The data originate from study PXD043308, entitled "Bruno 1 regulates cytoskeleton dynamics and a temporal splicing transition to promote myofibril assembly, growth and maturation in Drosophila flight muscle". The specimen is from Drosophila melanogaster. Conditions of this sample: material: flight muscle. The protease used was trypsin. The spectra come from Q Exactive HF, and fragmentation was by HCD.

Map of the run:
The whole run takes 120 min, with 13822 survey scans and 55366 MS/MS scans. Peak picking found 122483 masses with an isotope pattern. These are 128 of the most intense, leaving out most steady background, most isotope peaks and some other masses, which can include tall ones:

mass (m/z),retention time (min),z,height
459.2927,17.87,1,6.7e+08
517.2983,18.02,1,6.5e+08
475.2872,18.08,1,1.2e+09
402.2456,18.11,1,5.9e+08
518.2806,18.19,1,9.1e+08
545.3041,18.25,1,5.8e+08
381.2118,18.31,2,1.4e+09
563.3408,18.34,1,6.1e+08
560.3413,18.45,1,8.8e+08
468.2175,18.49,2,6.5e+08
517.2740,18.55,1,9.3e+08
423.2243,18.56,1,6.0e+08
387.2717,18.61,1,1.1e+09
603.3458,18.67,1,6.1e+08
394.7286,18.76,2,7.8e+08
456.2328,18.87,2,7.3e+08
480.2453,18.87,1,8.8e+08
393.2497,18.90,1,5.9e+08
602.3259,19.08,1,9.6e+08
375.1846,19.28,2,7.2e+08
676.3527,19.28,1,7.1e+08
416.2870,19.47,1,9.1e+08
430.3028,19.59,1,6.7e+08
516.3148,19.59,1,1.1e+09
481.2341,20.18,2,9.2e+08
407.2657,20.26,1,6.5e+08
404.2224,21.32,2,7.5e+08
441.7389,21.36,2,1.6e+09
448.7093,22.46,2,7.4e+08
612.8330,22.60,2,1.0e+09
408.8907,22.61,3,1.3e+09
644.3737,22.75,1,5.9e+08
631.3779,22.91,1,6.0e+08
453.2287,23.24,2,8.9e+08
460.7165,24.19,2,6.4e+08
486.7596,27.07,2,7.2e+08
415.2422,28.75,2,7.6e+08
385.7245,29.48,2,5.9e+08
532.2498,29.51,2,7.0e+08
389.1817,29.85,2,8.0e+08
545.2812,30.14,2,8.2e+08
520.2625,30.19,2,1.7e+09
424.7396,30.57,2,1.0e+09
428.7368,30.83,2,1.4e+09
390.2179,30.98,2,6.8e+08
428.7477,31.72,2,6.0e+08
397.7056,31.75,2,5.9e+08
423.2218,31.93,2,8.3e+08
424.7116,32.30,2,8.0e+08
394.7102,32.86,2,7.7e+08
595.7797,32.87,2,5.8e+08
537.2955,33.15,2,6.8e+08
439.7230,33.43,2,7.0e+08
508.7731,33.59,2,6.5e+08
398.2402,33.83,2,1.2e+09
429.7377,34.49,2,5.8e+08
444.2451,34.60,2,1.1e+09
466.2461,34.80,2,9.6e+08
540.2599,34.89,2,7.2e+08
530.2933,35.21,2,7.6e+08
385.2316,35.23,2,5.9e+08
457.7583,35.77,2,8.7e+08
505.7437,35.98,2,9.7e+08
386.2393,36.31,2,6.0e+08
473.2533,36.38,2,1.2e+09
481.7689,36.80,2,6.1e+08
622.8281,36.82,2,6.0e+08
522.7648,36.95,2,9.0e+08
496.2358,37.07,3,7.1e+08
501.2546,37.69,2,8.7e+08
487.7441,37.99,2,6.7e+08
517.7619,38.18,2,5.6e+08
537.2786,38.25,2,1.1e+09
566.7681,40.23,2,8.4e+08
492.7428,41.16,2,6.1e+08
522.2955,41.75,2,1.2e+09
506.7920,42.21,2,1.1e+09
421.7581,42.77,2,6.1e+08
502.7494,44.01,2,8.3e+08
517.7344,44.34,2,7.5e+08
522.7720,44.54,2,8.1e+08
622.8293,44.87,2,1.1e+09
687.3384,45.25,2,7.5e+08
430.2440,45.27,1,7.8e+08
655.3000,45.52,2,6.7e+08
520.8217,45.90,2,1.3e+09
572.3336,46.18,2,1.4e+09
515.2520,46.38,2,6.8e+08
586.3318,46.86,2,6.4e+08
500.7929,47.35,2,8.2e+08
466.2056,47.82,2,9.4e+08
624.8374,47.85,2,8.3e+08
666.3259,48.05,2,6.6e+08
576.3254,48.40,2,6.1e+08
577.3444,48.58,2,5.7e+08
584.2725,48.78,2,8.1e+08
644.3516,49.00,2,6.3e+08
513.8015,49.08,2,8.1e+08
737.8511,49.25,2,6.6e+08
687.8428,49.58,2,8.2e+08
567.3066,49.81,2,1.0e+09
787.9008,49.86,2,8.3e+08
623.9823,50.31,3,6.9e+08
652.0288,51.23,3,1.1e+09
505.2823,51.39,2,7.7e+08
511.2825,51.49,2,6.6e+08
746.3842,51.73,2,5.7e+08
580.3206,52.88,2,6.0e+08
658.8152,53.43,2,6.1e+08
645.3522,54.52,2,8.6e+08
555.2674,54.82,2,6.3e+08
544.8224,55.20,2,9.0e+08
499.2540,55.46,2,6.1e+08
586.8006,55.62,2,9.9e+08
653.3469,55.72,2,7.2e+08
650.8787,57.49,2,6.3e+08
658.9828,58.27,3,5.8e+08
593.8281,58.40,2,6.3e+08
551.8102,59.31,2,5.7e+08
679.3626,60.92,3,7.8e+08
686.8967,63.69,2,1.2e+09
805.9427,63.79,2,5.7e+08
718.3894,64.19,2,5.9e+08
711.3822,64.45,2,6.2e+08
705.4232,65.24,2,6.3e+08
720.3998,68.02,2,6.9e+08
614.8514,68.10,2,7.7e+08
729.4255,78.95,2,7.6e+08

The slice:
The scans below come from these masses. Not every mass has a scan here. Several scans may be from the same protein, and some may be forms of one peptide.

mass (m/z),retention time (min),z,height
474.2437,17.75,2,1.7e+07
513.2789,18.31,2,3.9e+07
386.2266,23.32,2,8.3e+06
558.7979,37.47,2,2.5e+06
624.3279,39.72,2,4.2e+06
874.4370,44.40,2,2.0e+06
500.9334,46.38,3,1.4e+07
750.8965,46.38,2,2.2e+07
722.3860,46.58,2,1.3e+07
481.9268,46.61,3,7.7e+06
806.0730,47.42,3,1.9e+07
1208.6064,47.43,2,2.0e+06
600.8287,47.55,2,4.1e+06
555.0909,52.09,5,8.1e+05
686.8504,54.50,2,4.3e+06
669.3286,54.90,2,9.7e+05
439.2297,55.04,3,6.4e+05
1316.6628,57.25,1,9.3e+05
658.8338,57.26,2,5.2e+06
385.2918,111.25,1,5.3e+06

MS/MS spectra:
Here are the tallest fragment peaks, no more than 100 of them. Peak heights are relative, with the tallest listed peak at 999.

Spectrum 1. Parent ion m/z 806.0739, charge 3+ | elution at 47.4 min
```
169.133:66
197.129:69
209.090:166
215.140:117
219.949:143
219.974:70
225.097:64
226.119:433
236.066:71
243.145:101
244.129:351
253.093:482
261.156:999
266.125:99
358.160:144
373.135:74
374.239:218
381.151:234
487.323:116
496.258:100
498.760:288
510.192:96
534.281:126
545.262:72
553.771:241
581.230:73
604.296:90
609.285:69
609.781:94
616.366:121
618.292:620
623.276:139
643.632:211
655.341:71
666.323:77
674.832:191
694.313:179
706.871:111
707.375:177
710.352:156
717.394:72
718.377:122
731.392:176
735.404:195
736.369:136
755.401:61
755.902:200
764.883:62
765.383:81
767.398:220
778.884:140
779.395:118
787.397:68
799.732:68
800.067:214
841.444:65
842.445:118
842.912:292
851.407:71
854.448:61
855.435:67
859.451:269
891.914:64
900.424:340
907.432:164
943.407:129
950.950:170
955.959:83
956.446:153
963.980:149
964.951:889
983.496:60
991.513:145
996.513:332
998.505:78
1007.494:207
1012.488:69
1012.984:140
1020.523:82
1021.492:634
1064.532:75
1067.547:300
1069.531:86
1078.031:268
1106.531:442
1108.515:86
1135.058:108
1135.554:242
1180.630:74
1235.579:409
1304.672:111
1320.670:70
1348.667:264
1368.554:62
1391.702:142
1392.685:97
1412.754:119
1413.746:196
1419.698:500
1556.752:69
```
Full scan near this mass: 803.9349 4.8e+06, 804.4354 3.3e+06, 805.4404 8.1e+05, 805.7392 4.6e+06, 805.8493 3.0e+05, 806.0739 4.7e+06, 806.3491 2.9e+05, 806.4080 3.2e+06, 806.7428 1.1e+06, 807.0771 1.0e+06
Interpretation: DHQIRNLNDEIAHQDELINK at M+1, confident, 99%
From: Myosin heavy chain, muscle (Mhc, P05661)
Peak labels: y2 = 261.156; y3 = 374.239; y4 = 487.323; y5 = 616.366; y6 = 731.392; y7 = 859.451; y8 = 996.513; y8++ = 498.760; y9 = 1067.547; y9++ = 534.281; y10 = 1180.630; y11++ = 655.341; y19+++ = 767.398; b2 = 253.093; b3 = 381.151; b8 = 991.513; b8++ = 496.258; b9 = 1106.531; b9++ = 553.771; b10 = 1235.579; b10++ = 618.292; b11 = 1348.667; b11++ = 674.832; b12 = 1419.698; b12++ = 710.352; b13 = 1556.752; b13++ = 778.884; b14++ = 842.912; b15++ = 900.424; b16++ = 964.951; b17++ = 1021.492; b18++ = 1078.031; b19++ = 1135.058; y2-H2O = 243.145; y2-NH3 = 244.129; y7-H2O = 841.444; b9-NH3++ = 545.262; b10-H2O++ = 609.285; b10-NH3++ = 609.781; b11-NH3++ = 666.323; b15-NH3++ = 891.914; b17-H2O++ = 1012.488; b17-NH3++ = 1012.984; a2 = 225.097; a11 = 1320.670; a12 = 1391.702; p-H2O+++ = 799.732; p-NH3+++ = 800.067; int(HQ) = 266.125; int(DEI) = 358.160; int(QDE) = 373.135; int(HQDE) = 510.192; y7-H2O isotope = 842.445; b19++ isotope = 1135.554

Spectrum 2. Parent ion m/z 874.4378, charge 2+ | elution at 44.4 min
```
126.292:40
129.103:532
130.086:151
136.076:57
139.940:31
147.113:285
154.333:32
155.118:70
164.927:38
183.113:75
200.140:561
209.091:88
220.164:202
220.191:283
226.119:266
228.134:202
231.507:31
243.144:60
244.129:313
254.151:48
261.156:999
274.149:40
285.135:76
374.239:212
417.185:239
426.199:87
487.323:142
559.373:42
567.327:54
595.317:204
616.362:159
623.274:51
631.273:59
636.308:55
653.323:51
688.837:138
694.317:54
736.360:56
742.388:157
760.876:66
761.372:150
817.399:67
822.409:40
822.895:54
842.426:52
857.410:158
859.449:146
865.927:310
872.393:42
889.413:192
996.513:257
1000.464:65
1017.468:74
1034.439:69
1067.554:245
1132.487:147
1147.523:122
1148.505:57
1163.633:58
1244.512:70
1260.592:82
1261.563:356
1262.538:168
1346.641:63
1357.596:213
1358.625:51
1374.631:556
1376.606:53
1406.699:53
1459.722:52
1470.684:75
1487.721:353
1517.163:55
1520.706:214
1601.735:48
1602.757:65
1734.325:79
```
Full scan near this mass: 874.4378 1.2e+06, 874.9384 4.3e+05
Interpretation: NLND[Dehydrated]EIAHQDELINK, leaning, 65%; alternatively NLNDE[Dehydrated]IAHQDELINK, doubtful, 25%; alternatively something else, doubtful, 10%
Same sequence; the site is what is uncertain.
From: Myosin heavy chain, muscle (Mhc, P05661)
Peak labels, taking the likeliest candidate: y1 = 147.113; y2 = 261.156; y3 = 374.239; y4 = 487.323; y5 = 616.362; y7 = 859.449; y8 = 996.513; y9 = 1067.554; y12 = 1406.699; y13 = 1520.706; y13++ = 760.876; y14++ = 817.399; b2 = 228.134; b8 = 889.413; b9 = 1017.468; b10 = 1132.487; b11 = 1261.563; b11++ = 631.273; b12 = 1374.631; b13 = 1487.721; b14 = 1601.735; y1-H2O = 129.103; y1-NH3 = 130.086; y2-H2O = 243.144; y2-NH3 = 244.129; y7-NH3 = 842.426; b8-NH3 = 872.393; b9-NH3 = 1000.464; b11-NH3 = 1244.512; b12-NH3 = 1357.596; b13-NH3 = 1470.684; a2 = 200.140; a13 = 1459.722; p-NH3++ = 865.927

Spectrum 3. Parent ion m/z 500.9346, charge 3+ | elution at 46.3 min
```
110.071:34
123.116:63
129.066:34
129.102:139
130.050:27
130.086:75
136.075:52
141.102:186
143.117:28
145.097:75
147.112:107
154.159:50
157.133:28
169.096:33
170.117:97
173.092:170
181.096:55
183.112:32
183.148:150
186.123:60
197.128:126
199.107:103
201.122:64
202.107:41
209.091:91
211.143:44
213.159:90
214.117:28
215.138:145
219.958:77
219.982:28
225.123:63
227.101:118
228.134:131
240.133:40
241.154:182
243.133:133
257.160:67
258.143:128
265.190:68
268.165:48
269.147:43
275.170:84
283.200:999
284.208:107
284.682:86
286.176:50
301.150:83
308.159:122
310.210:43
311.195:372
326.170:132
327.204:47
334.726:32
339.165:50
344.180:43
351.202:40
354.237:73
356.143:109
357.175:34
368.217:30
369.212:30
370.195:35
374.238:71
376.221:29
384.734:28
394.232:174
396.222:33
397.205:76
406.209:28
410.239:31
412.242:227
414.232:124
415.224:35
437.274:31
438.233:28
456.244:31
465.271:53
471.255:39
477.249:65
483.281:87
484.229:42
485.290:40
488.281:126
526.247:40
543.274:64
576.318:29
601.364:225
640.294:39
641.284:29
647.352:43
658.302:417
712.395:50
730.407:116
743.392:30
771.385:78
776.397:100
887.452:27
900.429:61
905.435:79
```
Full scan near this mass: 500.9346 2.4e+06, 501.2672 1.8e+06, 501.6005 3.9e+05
Interpretation: K[Carbamidomethyl]DIEDLELNVQK, leaning, 65%; alternatively [Carbamidomethyl]-KDIEDLELNVQK, doubtful, 25%
Same sequence; the site is what is uncertain.
From: Myosin heavy chain, muscle (Mhc, P05661)
Peak labels, taking the likeliest candidate: y1 = 147.112; y2 = 275.170; y3 = 374.238; y4 = 488.281; y5 = 601.364; y6 = 730.407; b2 = 301.150; b3 = 414.232; b4 = 543.274; b5 = 658.302; b6 = 771.385; b7 = 900.429; y1-H2O = 129.102; y1-NH3 = 130.086; y2-H2O = 257.160; y2-NH3 = 258.143; y4-NH3 = 471.255; y6-H2O = 712.395; b3-H2O = 396.222; b3-NH3 = 397.205; b3-NH3++ = 199.107; b4-NH3 = 526.247; b5-H2O = 640.294; a6 = 743.392; int(LNV) = 327.204; int(ELN-H2O) = 339.165; int(ELN) = 357.175; int(ELNV) = 456.244

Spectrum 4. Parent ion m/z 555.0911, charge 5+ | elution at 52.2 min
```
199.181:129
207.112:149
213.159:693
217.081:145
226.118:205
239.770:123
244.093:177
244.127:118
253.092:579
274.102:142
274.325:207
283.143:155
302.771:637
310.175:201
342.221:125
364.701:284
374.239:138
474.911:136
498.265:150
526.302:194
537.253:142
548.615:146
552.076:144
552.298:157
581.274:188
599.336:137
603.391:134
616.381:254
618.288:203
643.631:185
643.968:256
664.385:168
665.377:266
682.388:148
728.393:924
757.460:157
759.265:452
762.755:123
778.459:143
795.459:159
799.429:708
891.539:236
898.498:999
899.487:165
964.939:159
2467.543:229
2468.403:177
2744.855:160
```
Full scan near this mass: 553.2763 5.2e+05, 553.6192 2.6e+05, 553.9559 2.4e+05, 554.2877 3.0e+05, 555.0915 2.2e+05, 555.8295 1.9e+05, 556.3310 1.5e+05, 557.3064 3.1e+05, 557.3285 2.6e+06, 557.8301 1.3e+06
Interpretation: DHQIRNLNDEIAHQDELINKLNK at M+1, tentative, 60%; alternatively something else, tentative, 40%
From: Myosin heavy chain, muscle (Mhc, P05661), if the peptide is right
Peak labels: y3 = 374.239; y5 = 616.381; b2 = 253.092; b10++ = 618.288; b16++ = 964.939; b16+++ = 643.631; y2-NH3 = 244.127; b16+++ isotope = 643.968

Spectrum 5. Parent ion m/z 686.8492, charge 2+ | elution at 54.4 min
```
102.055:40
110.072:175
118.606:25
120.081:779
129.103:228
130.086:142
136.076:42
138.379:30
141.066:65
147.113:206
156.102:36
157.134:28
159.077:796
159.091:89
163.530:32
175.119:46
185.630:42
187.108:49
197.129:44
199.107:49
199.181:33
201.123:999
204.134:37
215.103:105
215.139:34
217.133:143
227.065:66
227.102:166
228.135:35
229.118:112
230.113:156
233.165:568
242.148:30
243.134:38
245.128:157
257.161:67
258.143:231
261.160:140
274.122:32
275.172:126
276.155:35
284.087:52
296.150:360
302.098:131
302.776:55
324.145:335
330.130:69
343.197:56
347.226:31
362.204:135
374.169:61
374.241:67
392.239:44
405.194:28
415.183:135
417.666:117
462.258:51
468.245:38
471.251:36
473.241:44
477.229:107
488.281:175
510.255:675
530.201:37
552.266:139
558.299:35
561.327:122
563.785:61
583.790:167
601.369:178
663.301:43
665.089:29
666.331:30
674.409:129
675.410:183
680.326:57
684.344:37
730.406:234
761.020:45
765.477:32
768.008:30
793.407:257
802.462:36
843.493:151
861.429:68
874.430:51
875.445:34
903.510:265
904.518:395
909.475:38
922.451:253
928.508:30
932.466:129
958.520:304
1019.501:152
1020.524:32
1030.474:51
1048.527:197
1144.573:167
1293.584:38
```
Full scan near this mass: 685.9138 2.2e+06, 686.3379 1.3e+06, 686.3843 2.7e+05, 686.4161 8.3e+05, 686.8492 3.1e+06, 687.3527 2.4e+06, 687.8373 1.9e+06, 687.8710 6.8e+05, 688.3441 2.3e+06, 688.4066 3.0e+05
Interpretation: DIE[Carbamidomethyl]DLELNVQK, fairly confident, 90%
From: Myosin heavy chain, muscle (Mhc, P05661)
Peak labels: y1 = 147.113; y2 = 275.172; y3 = 374.241; y4 = 488.281; y5 = 601.369; y6 = 730.406; y7 = 843.493; y8 = 958.520; y9 = 1144.573; b2 = 229.118; b3 = 415.183; b4 = 530.201; y1-H2O = 129.103; y1-NH3 = 130.086; y2-H2O = 257.161; y2-NH3 = 258.143; y4-NH3 = 471.251; y9-H2O++ = 563.785; a2 = 201.123; immonium E = 102.055

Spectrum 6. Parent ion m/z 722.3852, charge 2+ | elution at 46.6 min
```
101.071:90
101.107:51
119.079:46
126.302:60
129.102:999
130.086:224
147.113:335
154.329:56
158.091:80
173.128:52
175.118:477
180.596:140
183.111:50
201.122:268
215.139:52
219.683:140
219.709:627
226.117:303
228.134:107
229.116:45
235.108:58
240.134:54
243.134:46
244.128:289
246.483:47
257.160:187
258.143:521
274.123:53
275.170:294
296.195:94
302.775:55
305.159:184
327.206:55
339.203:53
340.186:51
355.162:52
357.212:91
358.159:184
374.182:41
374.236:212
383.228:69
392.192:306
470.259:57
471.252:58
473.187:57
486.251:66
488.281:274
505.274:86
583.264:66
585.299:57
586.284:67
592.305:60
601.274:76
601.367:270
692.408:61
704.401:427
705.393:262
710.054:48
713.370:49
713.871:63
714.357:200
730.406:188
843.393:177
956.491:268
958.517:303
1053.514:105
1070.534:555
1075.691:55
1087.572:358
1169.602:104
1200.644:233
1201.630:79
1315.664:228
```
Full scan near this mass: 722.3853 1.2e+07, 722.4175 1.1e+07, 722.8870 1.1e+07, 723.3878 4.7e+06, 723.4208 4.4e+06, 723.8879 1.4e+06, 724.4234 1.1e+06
Against scan 5, this peptide measures about 71.07 Da heavier. Shared peaks include that scan's y1, y2, y3, y4, y5, y6 and y8. Shifted by that mass: that scan's b3 to 486.251 (b4 here), b4 to 601.274 (b5 here).
Interpretation: KDIEDLELNVQK, confident, 99%
From: Myosin heavy chain, muscle (Mhc, P05661)
Peak labels: y1 = 147.113; y2 = 275.170; y3 = 374.236; y4 = 488.281; y5 = 601.367; y6 = 730.406; y8 = 958.517; y9 = 1087.572; y10 = 1200.644; y11 = 1315.664; b2 = 244.128; b3 = 357.212; b4 = 486.251; b5 = 601.274; b6 = 714.357; b8 = 956.491; b9 = 1070.534; b10 = 1169.602; b10++ = 585.299; y1-H2O = 129.102; y1-NH3 = 130.086; y2-H2O = 257.160; y2-NH3 = 258.143; y4-NH3 = 471.252; y10-NH3++ = 592.305; b2-H2O = 226.117; b3-H2O = 339.203; b3-NH3 = 340.186; b5-H2O = 583.264; b9-NH3 = 1053.514; a1 = 101.107; p-H2O++ = 713.370; p-NH3++ = 713.871; int(DI-CO) = 201.122; int(IE-CO) = 215.139; int(LN) = 228.134; int(DI) = 229.116; int(IE) = 243.134; int(DIE) = 358.159; int(LELN) = 470.259; int(DIED) = 473.187; immonium Q = 101.071

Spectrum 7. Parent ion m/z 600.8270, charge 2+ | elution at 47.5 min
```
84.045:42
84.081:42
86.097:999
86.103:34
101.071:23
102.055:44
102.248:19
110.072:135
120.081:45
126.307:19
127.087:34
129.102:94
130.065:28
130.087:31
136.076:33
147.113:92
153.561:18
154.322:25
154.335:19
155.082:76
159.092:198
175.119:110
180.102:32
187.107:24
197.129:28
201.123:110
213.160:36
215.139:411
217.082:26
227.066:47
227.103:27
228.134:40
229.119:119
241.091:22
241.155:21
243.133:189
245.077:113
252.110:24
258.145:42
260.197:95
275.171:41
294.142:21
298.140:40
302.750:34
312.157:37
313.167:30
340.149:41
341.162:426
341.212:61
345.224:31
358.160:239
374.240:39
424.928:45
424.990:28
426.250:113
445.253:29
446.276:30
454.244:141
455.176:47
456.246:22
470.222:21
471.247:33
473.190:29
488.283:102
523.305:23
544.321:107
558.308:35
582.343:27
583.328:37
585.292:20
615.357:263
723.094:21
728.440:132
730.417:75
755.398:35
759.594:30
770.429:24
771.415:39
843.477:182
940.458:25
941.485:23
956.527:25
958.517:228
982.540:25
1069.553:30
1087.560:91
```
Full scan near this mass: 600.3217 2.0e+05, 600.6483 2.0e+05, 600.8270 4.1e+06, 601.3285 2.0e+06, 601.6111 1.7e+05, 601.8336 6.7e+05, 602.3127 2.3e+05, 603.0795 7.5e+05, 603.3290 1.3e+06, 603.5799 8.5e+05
Relative to scan 5, the neutral mass is about 172.04 Da lighter. The peaks in common include that scan's y1, y2, y3, y4, y6 and y8. Shifted by that mass: that scan's b3 to 243.133 (b2 here), b4 to 358.160 (b3 here).
Interpretation: IEDLELNVQK, confident, 99%
From: Myosin heavy chain, muscle (Mhc, P05661)
Peak labels: y1 = 147.113; y2 = 275.171; y3 = 374.240; y4 = 488.283; y6 = 730.417; y8 = 958.517; y9 = 1087.560; b2 = 243.133; b3 = 358.160; b4 = 471.247; y1-H2O = 129.102; y1-NH3 = 130.087; y2-NH3 = 258.145; y8-NH3 = 941.485; y9-H2O = 1069.553; b3-H2O = 340.149; a2 = 215.139; int(DL-CO) = 201.123; int(ED-CO) = 217.082; int(ED-H2O) = 227.066; int(LN) = 228.134; int(DL) = 229.119; int(ED) = 245.077; int(ELNV) = 456.246; immonium E-H2O = 84.045; immonium K-NH3 = 84.081; immonium L/I = 86.097; immonium Q = 101.071; immonium E = 102.055

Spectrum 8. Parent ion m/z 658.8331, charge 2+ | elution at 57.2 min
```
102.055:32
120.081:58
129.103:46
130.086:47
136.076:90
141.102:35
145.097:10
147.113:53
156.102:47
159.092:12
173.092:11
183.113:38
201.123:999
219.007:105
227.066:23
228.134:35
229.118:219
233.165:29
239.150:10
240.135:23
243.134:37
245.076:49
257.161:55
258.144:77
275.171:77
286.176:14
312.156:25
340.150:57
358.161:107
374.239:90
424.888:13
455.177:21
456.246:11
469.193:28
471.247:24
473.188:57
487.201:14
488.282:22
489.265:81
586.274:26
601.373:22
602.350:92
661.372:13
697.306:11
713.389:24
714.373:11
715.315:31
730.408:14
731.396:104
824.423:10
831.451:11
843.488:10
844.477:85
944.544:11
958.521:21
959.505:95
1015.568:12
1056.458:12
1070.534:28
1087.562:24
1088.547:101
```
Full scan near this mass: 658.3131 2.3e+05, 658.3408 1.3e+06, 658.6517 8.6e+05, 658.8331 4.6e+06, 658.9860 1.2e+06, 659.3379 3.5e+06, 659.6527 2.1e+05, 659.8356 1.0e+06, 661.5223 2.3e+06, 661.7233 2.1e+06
Relative to scan 5, this peptide measures about 56.03 Da lighter. The peaks in common include scan 5's b2, y1, y2 and y3. Shifted by that mass: that scan's y9 to 1088.547.
Interpretation: DIEDLELN[Deamidated]VQK, confident, 98%
From: Myosin heavy chain, muscle (Mhc, P05661)
Peak labels: y1 = 147.113; y2 = 275.171; y3 = 374.239; y4 = 489.265; y5 = 602.350; y6 = 731.396; y7 = 844.477; y8 = 959.505; y9 = 1088.547; b2 = 229.118; b3 = 358.161; b4 = 473.188; b5 = 586.274; b6 = 715.315; y1-H2O = 129.103; y1-NH3 = 130.086; y2-H2O = 257.161; y2-NH3 = 258.144; y6-H2O = 713.389; y6-NH3 = 714.373; y8-H2O++ = 471.247; y9-H2O = 1070.534; b3-H2O = 340.150; b4-H2O = 455.177; b6-H2O = 697.306; a2 = 201.123; int(ED-H2O) = 227.066; int(VQ) = 228.134; int(IE) = 243.134; int(ED) = 245.076; int(LN[Deamidated]VQ) = 456.246; int(EDLE) = 487.201; immonium E = 102.055

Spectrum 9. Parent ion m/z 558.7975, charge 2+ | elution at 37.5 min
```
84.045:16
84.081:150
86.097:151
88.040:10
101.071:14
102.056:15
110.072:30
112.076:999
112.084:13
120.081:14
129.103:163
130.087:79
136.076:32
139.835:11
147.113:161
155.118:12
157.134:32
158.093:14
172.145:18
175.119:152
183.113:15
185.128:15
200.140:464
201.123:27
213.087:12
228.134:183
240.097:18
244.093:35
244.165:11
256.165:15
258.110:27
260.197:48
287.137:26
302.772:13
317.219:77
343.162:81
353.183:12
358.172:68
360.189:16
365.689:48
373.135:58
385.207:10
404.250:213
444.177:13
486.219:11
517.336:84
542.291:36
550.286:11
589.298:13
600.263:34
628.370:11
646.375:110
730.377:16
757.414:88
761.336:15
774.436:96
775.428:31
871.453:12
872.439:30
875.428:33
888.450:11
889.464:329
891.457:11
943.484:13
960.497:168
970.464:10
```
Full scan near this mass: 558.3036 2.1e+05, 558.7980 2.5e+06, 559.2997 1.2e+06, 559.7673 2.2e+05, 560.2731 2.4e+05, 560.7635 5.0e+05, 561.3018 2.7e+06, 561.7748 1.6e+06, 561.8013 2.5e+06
Interpretation: K[Formyl]ADQEISGLK, fairly confident, 90%
From: Myosin heavy chain, muscle (Mhc, P05661)
Peak labels: y1 = 147.113; y2 = 260.197; y3 = 317.219; y4 = 404.250; y5 = 517.336; y6 = 646.375; y7 = 774.436; y8 = 889.464; y9 = 960.497; b2 = 228.134; b3 = 343.162; b5 = 600.263; y1-NH3 = 130.087; y6-H2O = 628.370; y7-NH3 = 757.414; y8-H2O = 871.453; y8-NH3 = 872.439; a1 = 129.103; a2 = 200.140; p-NH3++ = 550.286; int(IS-H2O) = 183.113; int(IS) = 201.123; int(QE-H2O) = 240.097; int(DQ) = 244.093; int(QE) = 258.110; int(DQE) = 373.135; int(DQEI) = 486.219; immonium E-H2O = 84.045; immonium K-NH3 = 84.081; immonium L/I = 86.097; immonium D = 88.040; immonium Q = 101.071; immonium E = 102.056

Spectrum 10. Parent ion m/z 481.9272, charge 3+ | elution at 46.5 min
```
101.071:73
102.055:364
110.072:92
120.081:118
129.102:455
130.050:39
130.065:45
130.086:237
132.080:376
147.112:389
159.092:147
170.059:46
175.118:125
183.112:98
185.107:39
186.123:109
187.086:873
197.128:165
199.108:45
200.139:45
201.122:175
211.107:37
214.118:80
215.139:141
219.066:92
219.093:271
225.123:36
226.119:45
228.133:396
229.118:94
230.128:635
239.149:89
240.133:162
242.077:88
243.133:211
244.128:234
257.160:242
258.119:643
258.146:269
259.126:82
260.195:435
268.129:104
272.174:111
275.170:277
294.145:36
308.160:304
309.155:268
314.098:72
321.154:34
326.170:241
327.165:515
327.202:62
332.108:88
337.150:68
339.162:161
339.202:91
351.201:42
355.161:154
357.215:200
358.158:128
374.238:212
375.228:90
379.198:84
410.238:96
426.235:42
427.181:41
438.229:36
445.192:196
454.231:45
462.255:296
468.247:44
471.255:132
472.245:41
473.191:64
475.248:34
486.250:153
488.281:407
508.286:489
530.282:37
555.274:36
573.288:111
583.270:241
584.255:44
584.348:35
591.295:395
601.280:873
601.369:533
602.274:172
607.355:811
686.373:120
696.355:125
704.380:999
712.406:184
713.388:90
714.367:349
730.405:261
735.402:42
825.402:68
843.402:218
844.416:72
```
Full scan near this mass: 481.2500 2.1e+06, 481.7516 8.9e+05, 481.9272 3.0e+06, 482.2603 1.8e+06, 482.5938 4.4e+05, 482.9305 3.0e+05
The same neutral mass as scan 6, at another charge and at about the same time. The peaks in common include that scan's b5, b6, y1, y2, y3, y4, y5 and y6.
Interpretation: KDIEDLELNVQK, confident, 99%
From: Myosin heavy chain, muscle (Mhc, P05661)
Peak labels: y1 = 147.112; y2 = 275.170; y3 = 374.238; y4 = 488.281; y5 = 601.369; y6 = 730.405; b2 = 244.128; b3 = 357.215; b4 = 486.250; b5 = 601.280; b6 = 714.367; b7 = 843.402; y1-H2O = 129.102; y1-NH3 = 130.086; y2-H2O = 257.160; y2-NH3 = 258.146; y4-NH3 = 471.255; y6-NH3 = 713.388; b2-H2O = 226.119; b3-H2O = 339.202; b4-H2O = 468.247; b5-H2O = 583.270; b5-NH3 = 584.255; b6-H2O = 696.355; b7-H2O = 825.402; a5 = 573.288; a6 = 686.373; int(LNV) = 327.202; int(DIE) = 358.158; immonium Q = 101.071; immonium E = 102.055

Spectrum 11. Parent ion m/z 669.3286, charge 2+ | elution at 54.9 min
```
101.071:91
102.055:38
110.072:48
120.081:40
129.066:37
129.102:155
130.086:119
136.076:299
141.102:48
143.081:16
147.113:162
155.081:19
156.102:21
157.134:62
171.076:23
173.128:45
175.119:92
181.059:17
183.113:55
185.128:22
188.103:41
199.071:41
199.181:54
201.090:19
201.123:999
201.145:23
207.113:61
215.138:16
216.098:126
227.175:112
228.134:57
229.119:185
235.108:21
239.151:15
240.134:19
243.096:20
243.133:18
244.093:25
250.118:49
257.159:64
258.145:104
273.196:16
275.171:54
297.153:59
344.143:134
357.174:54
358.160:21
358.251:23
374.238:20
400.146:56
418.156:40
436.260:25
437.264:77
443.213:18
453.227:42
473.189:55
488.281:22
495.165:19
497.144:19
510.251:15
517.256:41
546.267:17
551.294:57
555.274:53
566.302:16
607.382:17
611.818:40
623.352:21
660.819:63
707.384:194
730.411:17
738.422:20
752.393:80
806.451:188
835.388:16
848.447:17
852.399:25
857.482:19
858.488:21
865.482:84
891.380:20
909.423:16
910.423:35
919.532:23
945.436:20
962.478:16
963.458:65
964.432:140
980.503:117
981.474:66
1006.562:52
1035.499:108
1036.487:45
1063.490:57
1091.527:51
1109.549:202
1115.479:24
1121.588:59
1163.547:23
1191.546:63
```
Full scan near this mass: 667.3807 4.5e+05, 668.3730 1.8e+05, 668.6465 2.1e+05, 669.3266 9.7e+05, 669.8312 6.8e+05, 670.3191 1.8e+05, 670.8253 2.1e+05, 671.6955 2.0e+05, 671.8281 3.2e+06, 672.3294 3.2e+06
Against scan 5, the neutral mass is about 35.04 Da lighter. The peaks in common include scan 5's b2, y1, y2, y3 and y4. Moved by the same mass: scan 5's y9 to 1109.549.
Interpretation: DIEDLELNVQK with a sodium ion in place of a proton (+21.982 Da) (unlocalised), fairly confident, 90%
From: Myosin heavy chain, muscle (Mhc, P05661)
Peak labels: y1 = 147.113; y2 = 275.171; y3 = 374.238; y4 = 488.281; y6 = 752.393; y7 = 865.482; y8 = 980.503; y9 = 1109.549; y9++ = 555.274; y10++ = 611.818; b2 = 229.119; b3 = 358.160; b4 = 473.189; b8 = 964.432; b9 = 1063.490; b10 = 1191.546; y1-H2O = 129.102; y1-NH3 = 130.086; y2-H2O = 257.159; y2-NH3 = 258.145; y7-NH3 = 848.447; y8-H2O = 962.478; y9-H2O = 1091.527; y9-H2O++ = 546.267; a2 = 201.123; a9 = 1035.499; p-NH3++ = 660.819; int(IE-CO) = 215.138; int(LN) = 228.134; int(IE) = 243.133; immonium Q = 101.071; immonium E = 102.055

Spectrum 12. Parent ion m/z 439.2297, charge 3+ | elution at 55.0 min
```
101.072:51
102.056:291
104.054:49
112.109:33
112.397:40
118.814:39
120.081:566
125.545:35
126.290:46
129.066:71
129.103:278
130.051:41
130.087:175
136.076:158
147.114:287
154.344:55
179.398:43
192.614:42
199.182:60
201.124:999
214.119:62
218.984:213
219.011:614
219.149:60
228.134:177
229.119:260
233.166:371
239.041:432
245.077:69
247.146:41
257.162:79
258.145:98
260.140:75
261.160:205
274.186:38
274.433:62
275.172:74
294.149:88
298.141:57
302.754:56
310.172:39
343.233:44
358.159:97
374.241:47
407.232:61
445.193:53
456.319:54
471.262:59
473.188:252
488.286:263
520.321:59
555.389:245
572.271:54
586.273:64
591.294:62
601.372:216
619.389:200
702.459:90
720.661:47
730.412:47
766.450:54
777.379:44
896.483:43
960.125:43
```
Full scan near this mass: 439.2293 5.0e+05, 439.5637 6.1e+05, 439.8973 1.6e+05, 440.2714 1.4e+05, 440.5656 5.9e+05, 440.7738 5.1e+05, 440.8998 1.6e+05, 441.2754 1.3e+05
Relative to scan 5, the neutral mass is about 57.02 Da lighter. Recurring here: scan 5's b2, y1, y2, y3, y4, y5 and y6. Moved by the same mass: scan 5's b3 to 358.159, b4 to 473.188.
Interpretation: DIEDLELNVQK, confident, 99%
From: Myosin heavy chain, muscle (Mhc, P05661)
Peak labels: y1 = 147.114; y2 = 275.172; y3 = 374.241; y4 = 488.286; y5 = 601.372; y6 = 730.412; b2 = 229.119; b3 = 358.159; b4 = 473.188; b5 = 586.273; y1-H2O = 129.103; y1-NH3 = 130.087; y2-H2O = 257.162; y2-NH3 = 258.145; y4-NH3 = 471.262; a2 = 201.124; a4 = 445.193; immonium Q = 101.072; immonium E = 102.056

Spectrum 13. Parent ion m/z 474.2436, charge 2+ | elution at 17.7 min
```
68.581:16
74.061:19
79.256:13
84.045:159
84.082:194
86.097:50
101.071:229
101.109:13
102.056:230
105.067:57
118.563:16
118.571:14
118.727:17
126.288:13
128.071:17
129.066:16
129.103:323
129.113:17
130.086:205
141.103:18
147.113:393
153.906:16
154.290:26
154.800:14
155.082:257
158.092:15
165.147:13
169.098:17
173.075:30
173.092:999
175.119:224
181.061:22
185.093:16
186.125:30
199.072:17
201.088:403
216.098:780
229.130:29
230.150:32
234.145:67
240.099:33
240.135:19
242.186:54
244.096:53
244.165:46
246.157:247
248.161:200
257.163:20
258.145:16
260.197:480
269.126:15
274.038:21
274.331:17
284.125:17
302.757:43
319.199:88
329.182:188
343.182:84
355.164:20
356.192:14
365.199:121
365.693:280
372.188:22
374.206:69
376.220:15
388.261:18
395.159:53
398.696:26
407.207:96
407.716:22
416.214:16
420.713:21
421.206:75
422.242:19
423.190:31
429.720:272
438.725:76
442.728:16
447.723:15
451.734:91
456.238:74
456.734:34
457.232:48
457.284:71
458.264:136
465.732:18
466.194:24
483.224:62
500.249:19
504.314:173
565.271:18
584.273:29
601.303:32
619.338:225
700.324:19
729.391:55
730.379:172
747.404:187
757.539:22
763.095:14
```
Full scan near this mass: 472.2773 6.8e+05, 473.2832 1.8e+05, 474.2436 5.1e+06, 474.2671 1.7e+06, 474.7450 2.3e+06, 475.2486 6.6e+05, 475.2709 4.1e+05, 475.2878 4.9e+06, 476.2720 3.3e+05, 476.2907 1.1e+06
Interpretation: AEQDK[Carbamidomethyl]ATK, leaning, 75%; alternatively something else, doubtful, 25%
From: Myosin heavy chain, muscle (Mhc, P05661), if the peptide is right
Peak labels: y1 = 147.113; y2 = 248.161; y3 = 319.199; y4 = 504.314; y5 = 619.338; y6 = 747.404; y6++ = 374.206; y7++ = 438.725; b2 = 201.088; b6 = 700.324; y1-H2O = 129.103; y1-NH3 = 130.086; y2-H2O = 230.150; y6-H2O = 729.391; y6-NH3 = 730.379; y6-H2O++ = 365.199; y6-NH3++ = 365.693; y7-H2O++ = 429.720; a2 = 173.092; p-NH3++ = 465.732; int(QD-CO) = 216.098; int(QD) = 244.096; int(K[Carbamidomethyl]A) = 257.163; int(DK[Carbamidomethyl]A) = 372.188; int(QDK[Carbamidomethyl]A) = 500.249; immonium T = 74.061; immonium E-H2O = 84.045; immonium K-NH3 = 84.082; immonium Q = 101.071; immonium K = 101.109; immonium E = 102.056

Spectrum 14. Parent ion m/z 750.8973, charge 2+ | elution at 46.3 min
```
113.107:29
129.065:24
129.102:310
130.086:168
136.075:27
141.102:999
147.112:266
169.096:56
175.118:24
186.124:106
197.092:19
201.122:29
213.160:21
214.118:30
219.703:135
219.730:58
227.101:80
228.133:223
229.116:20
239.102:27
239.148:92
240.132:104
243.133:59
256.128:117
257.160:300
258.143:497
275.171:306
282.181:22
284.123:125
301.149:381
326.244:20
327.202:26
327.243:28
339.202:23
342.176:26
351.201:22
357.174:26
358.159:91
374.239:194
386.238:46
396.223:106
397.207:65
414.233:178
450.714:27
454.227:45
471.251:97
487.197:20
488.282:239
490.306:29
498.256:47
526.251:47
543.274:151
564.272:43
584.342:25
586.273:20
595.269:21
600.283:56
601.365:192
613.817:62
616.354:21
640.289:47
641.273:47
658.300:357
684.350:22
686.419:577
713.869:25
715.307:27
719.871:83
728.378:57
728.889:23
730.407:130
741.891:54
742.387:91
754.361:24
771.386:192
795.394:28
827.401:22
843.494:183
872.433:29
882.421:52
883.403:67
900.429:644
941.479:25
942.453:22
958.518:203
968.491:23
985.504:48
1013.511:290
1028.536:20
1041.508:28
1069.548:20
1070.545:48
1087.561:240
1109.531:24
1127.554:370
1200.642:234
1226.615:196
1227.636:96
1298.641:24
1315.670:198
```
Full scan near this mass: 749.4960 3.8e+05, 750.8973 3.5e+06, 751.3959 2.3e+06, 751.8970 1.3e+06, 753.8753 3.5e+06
Relative to scan 10, the neutral mass is about 57.02 Da heavier. Shared peaks include scan 10's y1, y2, y3, y4, y5 and y6. Shifted by that mass: that scan's b2 to 301.149, b3 to 414.233, b4 to 543.274, b5 to 658.300, b6 to 771.386.
Interpretation: [Carbamidomethyl]-KDIEDLELNVQK, tentative, 55%; alternatively K[Carbamidomethyl]DIEDLELNVQK, doubtful, 30%
Same sequence; the site is what is uncertain.
From: Myosin heavy chain, muscle (Mhc, P05661)
Peak labels, taking the likeliest candidate: y1 = 147.112; y2 = 275.171; y3 = 374.239; y4 = 488.282; y5 = 601.365; y6 = 730.407; y7 = 843.494; y8 = 958.518; y9 = 1087.561; y10 = 1200.642; y11 = 1315.670; b1 = 186.124; b2 = 301.149; b3 = 414.233; b4 = 543.274; b5 = 658.300; b6 = 771.386; b7 = 900.429; b7++ = 450.714; b8 = 1013.511; b9 = 1127.554; b10 = 1226.615; b10++ = 613.817; y1-H2O = 129.102; y1-NH3 = 130.086; y2-H2O = 257.160; y2-NH3 = 258.143; y4-NH3 = 471.251; y5-NH3 = 584.342; y9-H2O = 1069.548; y11-NH3 = 1298.641; b2-NH3 = 284.123; b3-H2O = 396.223; b3-NH3 = 397.207; b4-NH3 = 526.251; b5-H2O = 640.289; b5-NH3 = 641.273; b6-NH3 = 754.361; b7-H2O = 882.421; b7-NH3 = 883.403; b8-H2O++ = 498.256; a3 = 386.238; a7 = 872.433; p-H2O++ = 741.891; p-NH3++ = 742.387; int(DI-CO) = 201.122; int(NV) = 214.118; int(LN) = 228.133; int(DI) = 229.116; int(IE) = 243.133; int(LNV) = 327.202; int(NVQ) = 342.176; int(ELN) = 357.174; int(DIE) = 358.159

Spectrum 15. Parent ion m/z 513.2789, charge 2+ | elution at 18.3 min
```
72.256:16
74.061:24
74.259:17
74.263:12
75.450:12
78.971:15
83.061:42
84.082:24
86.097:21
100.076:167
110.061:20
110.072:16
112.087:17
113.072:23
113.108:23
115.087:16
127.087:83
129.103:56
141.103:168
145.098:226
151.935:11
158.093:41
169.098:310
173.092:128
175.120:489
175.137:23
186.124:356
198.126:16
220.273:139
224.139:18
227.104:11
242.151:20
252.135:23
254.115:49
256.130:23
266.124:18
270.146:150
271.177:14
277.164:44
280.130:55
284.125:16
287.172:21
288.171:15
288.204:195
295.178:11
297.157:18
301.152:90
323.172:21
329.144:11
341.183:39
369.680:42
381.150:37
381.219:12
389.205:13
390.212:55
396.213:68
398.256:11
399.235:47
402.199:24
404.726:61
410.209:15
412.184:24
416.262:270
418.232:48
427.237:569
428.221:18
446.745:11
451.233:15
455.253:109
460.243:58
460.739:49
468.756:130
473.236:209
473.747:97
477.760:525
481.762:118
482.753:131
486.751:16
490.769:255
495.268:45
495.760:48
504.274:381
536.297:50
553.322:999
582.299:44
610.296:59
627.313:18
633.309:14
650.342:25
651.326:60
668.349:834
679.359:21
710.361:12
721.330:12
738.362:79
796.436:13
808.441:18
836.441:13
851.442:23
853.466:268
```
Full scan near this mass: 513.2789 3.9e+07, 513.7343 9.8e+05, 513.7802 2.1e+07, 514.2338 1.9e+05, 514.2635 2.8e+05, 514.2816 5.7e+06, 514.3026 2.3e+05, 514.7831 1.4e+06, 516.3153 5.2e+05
Interpretation: ATK[Carbamidomethyl]DHQIR, leaning, 75%; alternatively something else, doubtful, 25%
From: Myosin heavy chain, muscle (Mhc, P05661), if the peptide is right
Peak labels: y1 = 175.120; y2 = 288.204; y3 = 416.262; y4 = 553.322; y4++ = 277.164; y5 = 668.349; y6 = 853.466; y6++ = 427.237; y7++ = 477.760; b2 = 173.092; b4 = 473.236; b5 = 610.296; b6++ = 369.680; b7 = 851.442; y1-NH3 = 158.093; y2-NH3 = 271.177; y3-NH3 = 399.235; y4-NH3 = 536.297; y5-H2O = 650.342; y5-NH3 = 651.326; y6-NH3 = 836.441; y6-H2O++ = 418.232; y7-H2O++ = 468.756; b3-NH3 = 341.183; b6-NH3 = 721.330; a2 = 145.098; a5 = 582.299; p-H2O++ = 504.274; int(QI) = 242.151; int(HQ) = 266.124; int(TK[Carbamidomethyl]) = 287.172; int(K[Carbamidomethyl]D) = 301.152; int(DHQ) = 381.150; int(TK[Carbamidomethyl]D) = 402.199; immonium T = 74.061; immonium L/I = 86.097; immonium H = 110.072; immonium R-NH3 = 112.087

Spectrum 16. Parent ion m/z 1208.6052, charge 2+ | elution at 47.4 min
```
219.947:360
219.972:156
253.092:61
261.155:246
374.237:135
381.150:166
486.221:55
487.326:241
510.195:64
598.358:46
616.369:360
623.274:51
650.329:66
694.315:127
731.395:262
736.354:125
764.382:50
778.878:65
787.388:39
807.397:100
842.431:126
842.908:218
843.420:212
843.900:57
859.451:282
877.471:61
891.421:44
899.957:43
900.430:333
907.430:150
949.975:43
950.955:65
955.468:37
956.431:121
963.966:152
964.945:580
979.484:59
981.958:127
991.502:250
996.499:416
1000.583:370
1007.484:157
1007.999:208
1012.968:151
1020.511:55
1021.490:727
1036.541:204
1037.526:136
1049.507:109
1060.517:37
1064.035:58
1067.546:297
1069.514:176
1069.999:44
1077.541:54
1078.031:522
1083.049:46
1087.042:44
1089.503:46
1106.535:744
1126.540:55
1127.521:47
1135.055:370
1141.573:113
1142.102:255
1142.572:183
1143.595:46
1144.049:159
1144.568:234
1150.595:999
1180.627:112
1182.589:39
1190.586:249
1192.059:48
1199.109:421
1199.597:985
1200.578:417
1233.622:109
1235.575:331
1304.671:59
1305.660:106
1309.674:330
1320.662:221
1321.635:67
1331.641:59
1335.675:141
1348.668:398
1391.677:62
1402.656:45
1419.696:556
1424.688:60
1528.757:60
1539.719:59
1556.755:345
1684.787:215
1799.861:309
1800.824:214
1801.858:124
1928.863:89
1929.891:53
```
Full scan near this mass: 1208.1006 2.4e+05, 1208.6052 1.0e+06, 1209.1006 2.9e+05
Interpretation: DHQIRNLNDEIAHQDELINK at M+1, confident, 99%
From: Myosin heavy chain, muscle (Mhc, P05661)
Peak labels: y2 = 261.155; y3 = 374.237; y4 = 487.326; y5 = 616.369; y6 = 731.395; y7 = 859.451; y8 = 996.499; y9 = 1067.546; y10 = 1180.627; y11 = 1309.674; y12 = 1424.688; y19++ = 1150.595; b2 = 253.092; b3 = 381.150; b5 = 650.329; b6 = 764.382; b7 = 877.471; b8 = 991.502; b9 = 1106.535; b10 = 1235.575; b11 = 1348.668; b12 = 1419.696; b13 = 1556.755; b13++ = 778.878; b14 = 1684.787; b14++ = 842.908; b15 = 1799.861; b15++ = 900.430; b16 = 1928.863; b16++ = 964.945; b17++ = 1021.490; b18++ = 1078.031; b19++ = 1135.055; y5-H2O = 598.358; y7-NH3 = 842.431; y8-NH3 = 979.484; y19-H2O++ = 1141.573; b9-NH3 = 1089.503; b11-NH3 = 1331.641; b12-NH3 = 1402.656; b13-NH3 = 1539.719; b15-H2O++ = 891.421; b16-NH3++ = 956.431; b17-NH3++ = 1012.968; b18-NH3++ = 1069.514; b19-NH3++ = 1126.540; a11 = 1320.662; a13 = 1528.757; p-H2O++ = 1199.109; p-NH3++ = 1199.597; int(QDEL) = 486.221; int(HQDE) = 510.195

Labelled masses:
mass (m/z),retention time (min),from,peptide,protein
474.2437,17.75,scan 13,AEQDK[Carbamidomethyl]ATK (uncertain),"Mhc, if the peptide is right"
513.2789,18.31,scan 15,ATK[Carbamidomethyl]DHQIR (uncertain),"Mhc, if the peptide is right"
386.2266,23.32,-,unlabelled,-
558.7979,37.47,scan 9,K[Formyl]ADQEISGLK,Mhc
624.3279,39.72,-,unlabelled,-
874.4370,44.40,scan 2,NLND[Dehydrated]EIAHQDELINK (site uncertain),Mhc
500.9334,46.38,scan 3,K[Carbamidomethyl]DIEDLELNVQK (site uncertain),Mhc
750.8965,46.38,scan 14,[Carbamidomethyl]-KDIEDLELNVQK (site uncertain),Mhc
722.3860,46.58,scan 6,KDIEDLELNVQK,Mhc
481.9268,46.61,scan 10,KDIEDLELNVQK,Mhc
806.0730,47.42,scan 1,DHQIRNLNDEIAHQDELINK at M+1,Mhc
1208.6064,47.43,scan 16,DHQIRNLNDEIAHQDELINK at M+1,Mhc
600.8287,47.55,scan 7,IEDLELNVQK,Mhc
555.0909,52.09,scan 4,DHQIRNLNDEIAHQDELINKLNK at M+1 (uncertain),"Mhc, if the peptide is right"
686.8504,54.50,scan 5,DIE[Carbamidomethyl]DLELNVQK,Mhc
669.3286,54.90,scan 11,"DIEDLELNVQK and a sodium ion in place of a proton (+21.982 Da), position not fixed by the fragments",Mhc
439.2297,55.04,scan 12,DIEDLELNVQK,Mhc
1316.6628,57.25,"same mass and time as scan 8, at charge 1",DIEDLELN[Deamidated]VQK,Mhc
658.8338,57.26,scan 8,DIEDLELN[Deamidated]VQK,Mhc
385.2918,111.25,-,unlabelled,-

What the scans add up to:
- Scans 1, 2, 3, 5, 6, 7, 8, 9, 10, 11, 12, 14 and 16: 6 peptides of Myosin heavy chain, muscle (Mhc, P05661). These scans cover residues 941-962 and 971-990 of its 1962 residues. Scans 4, 13 and 15 may belong here too.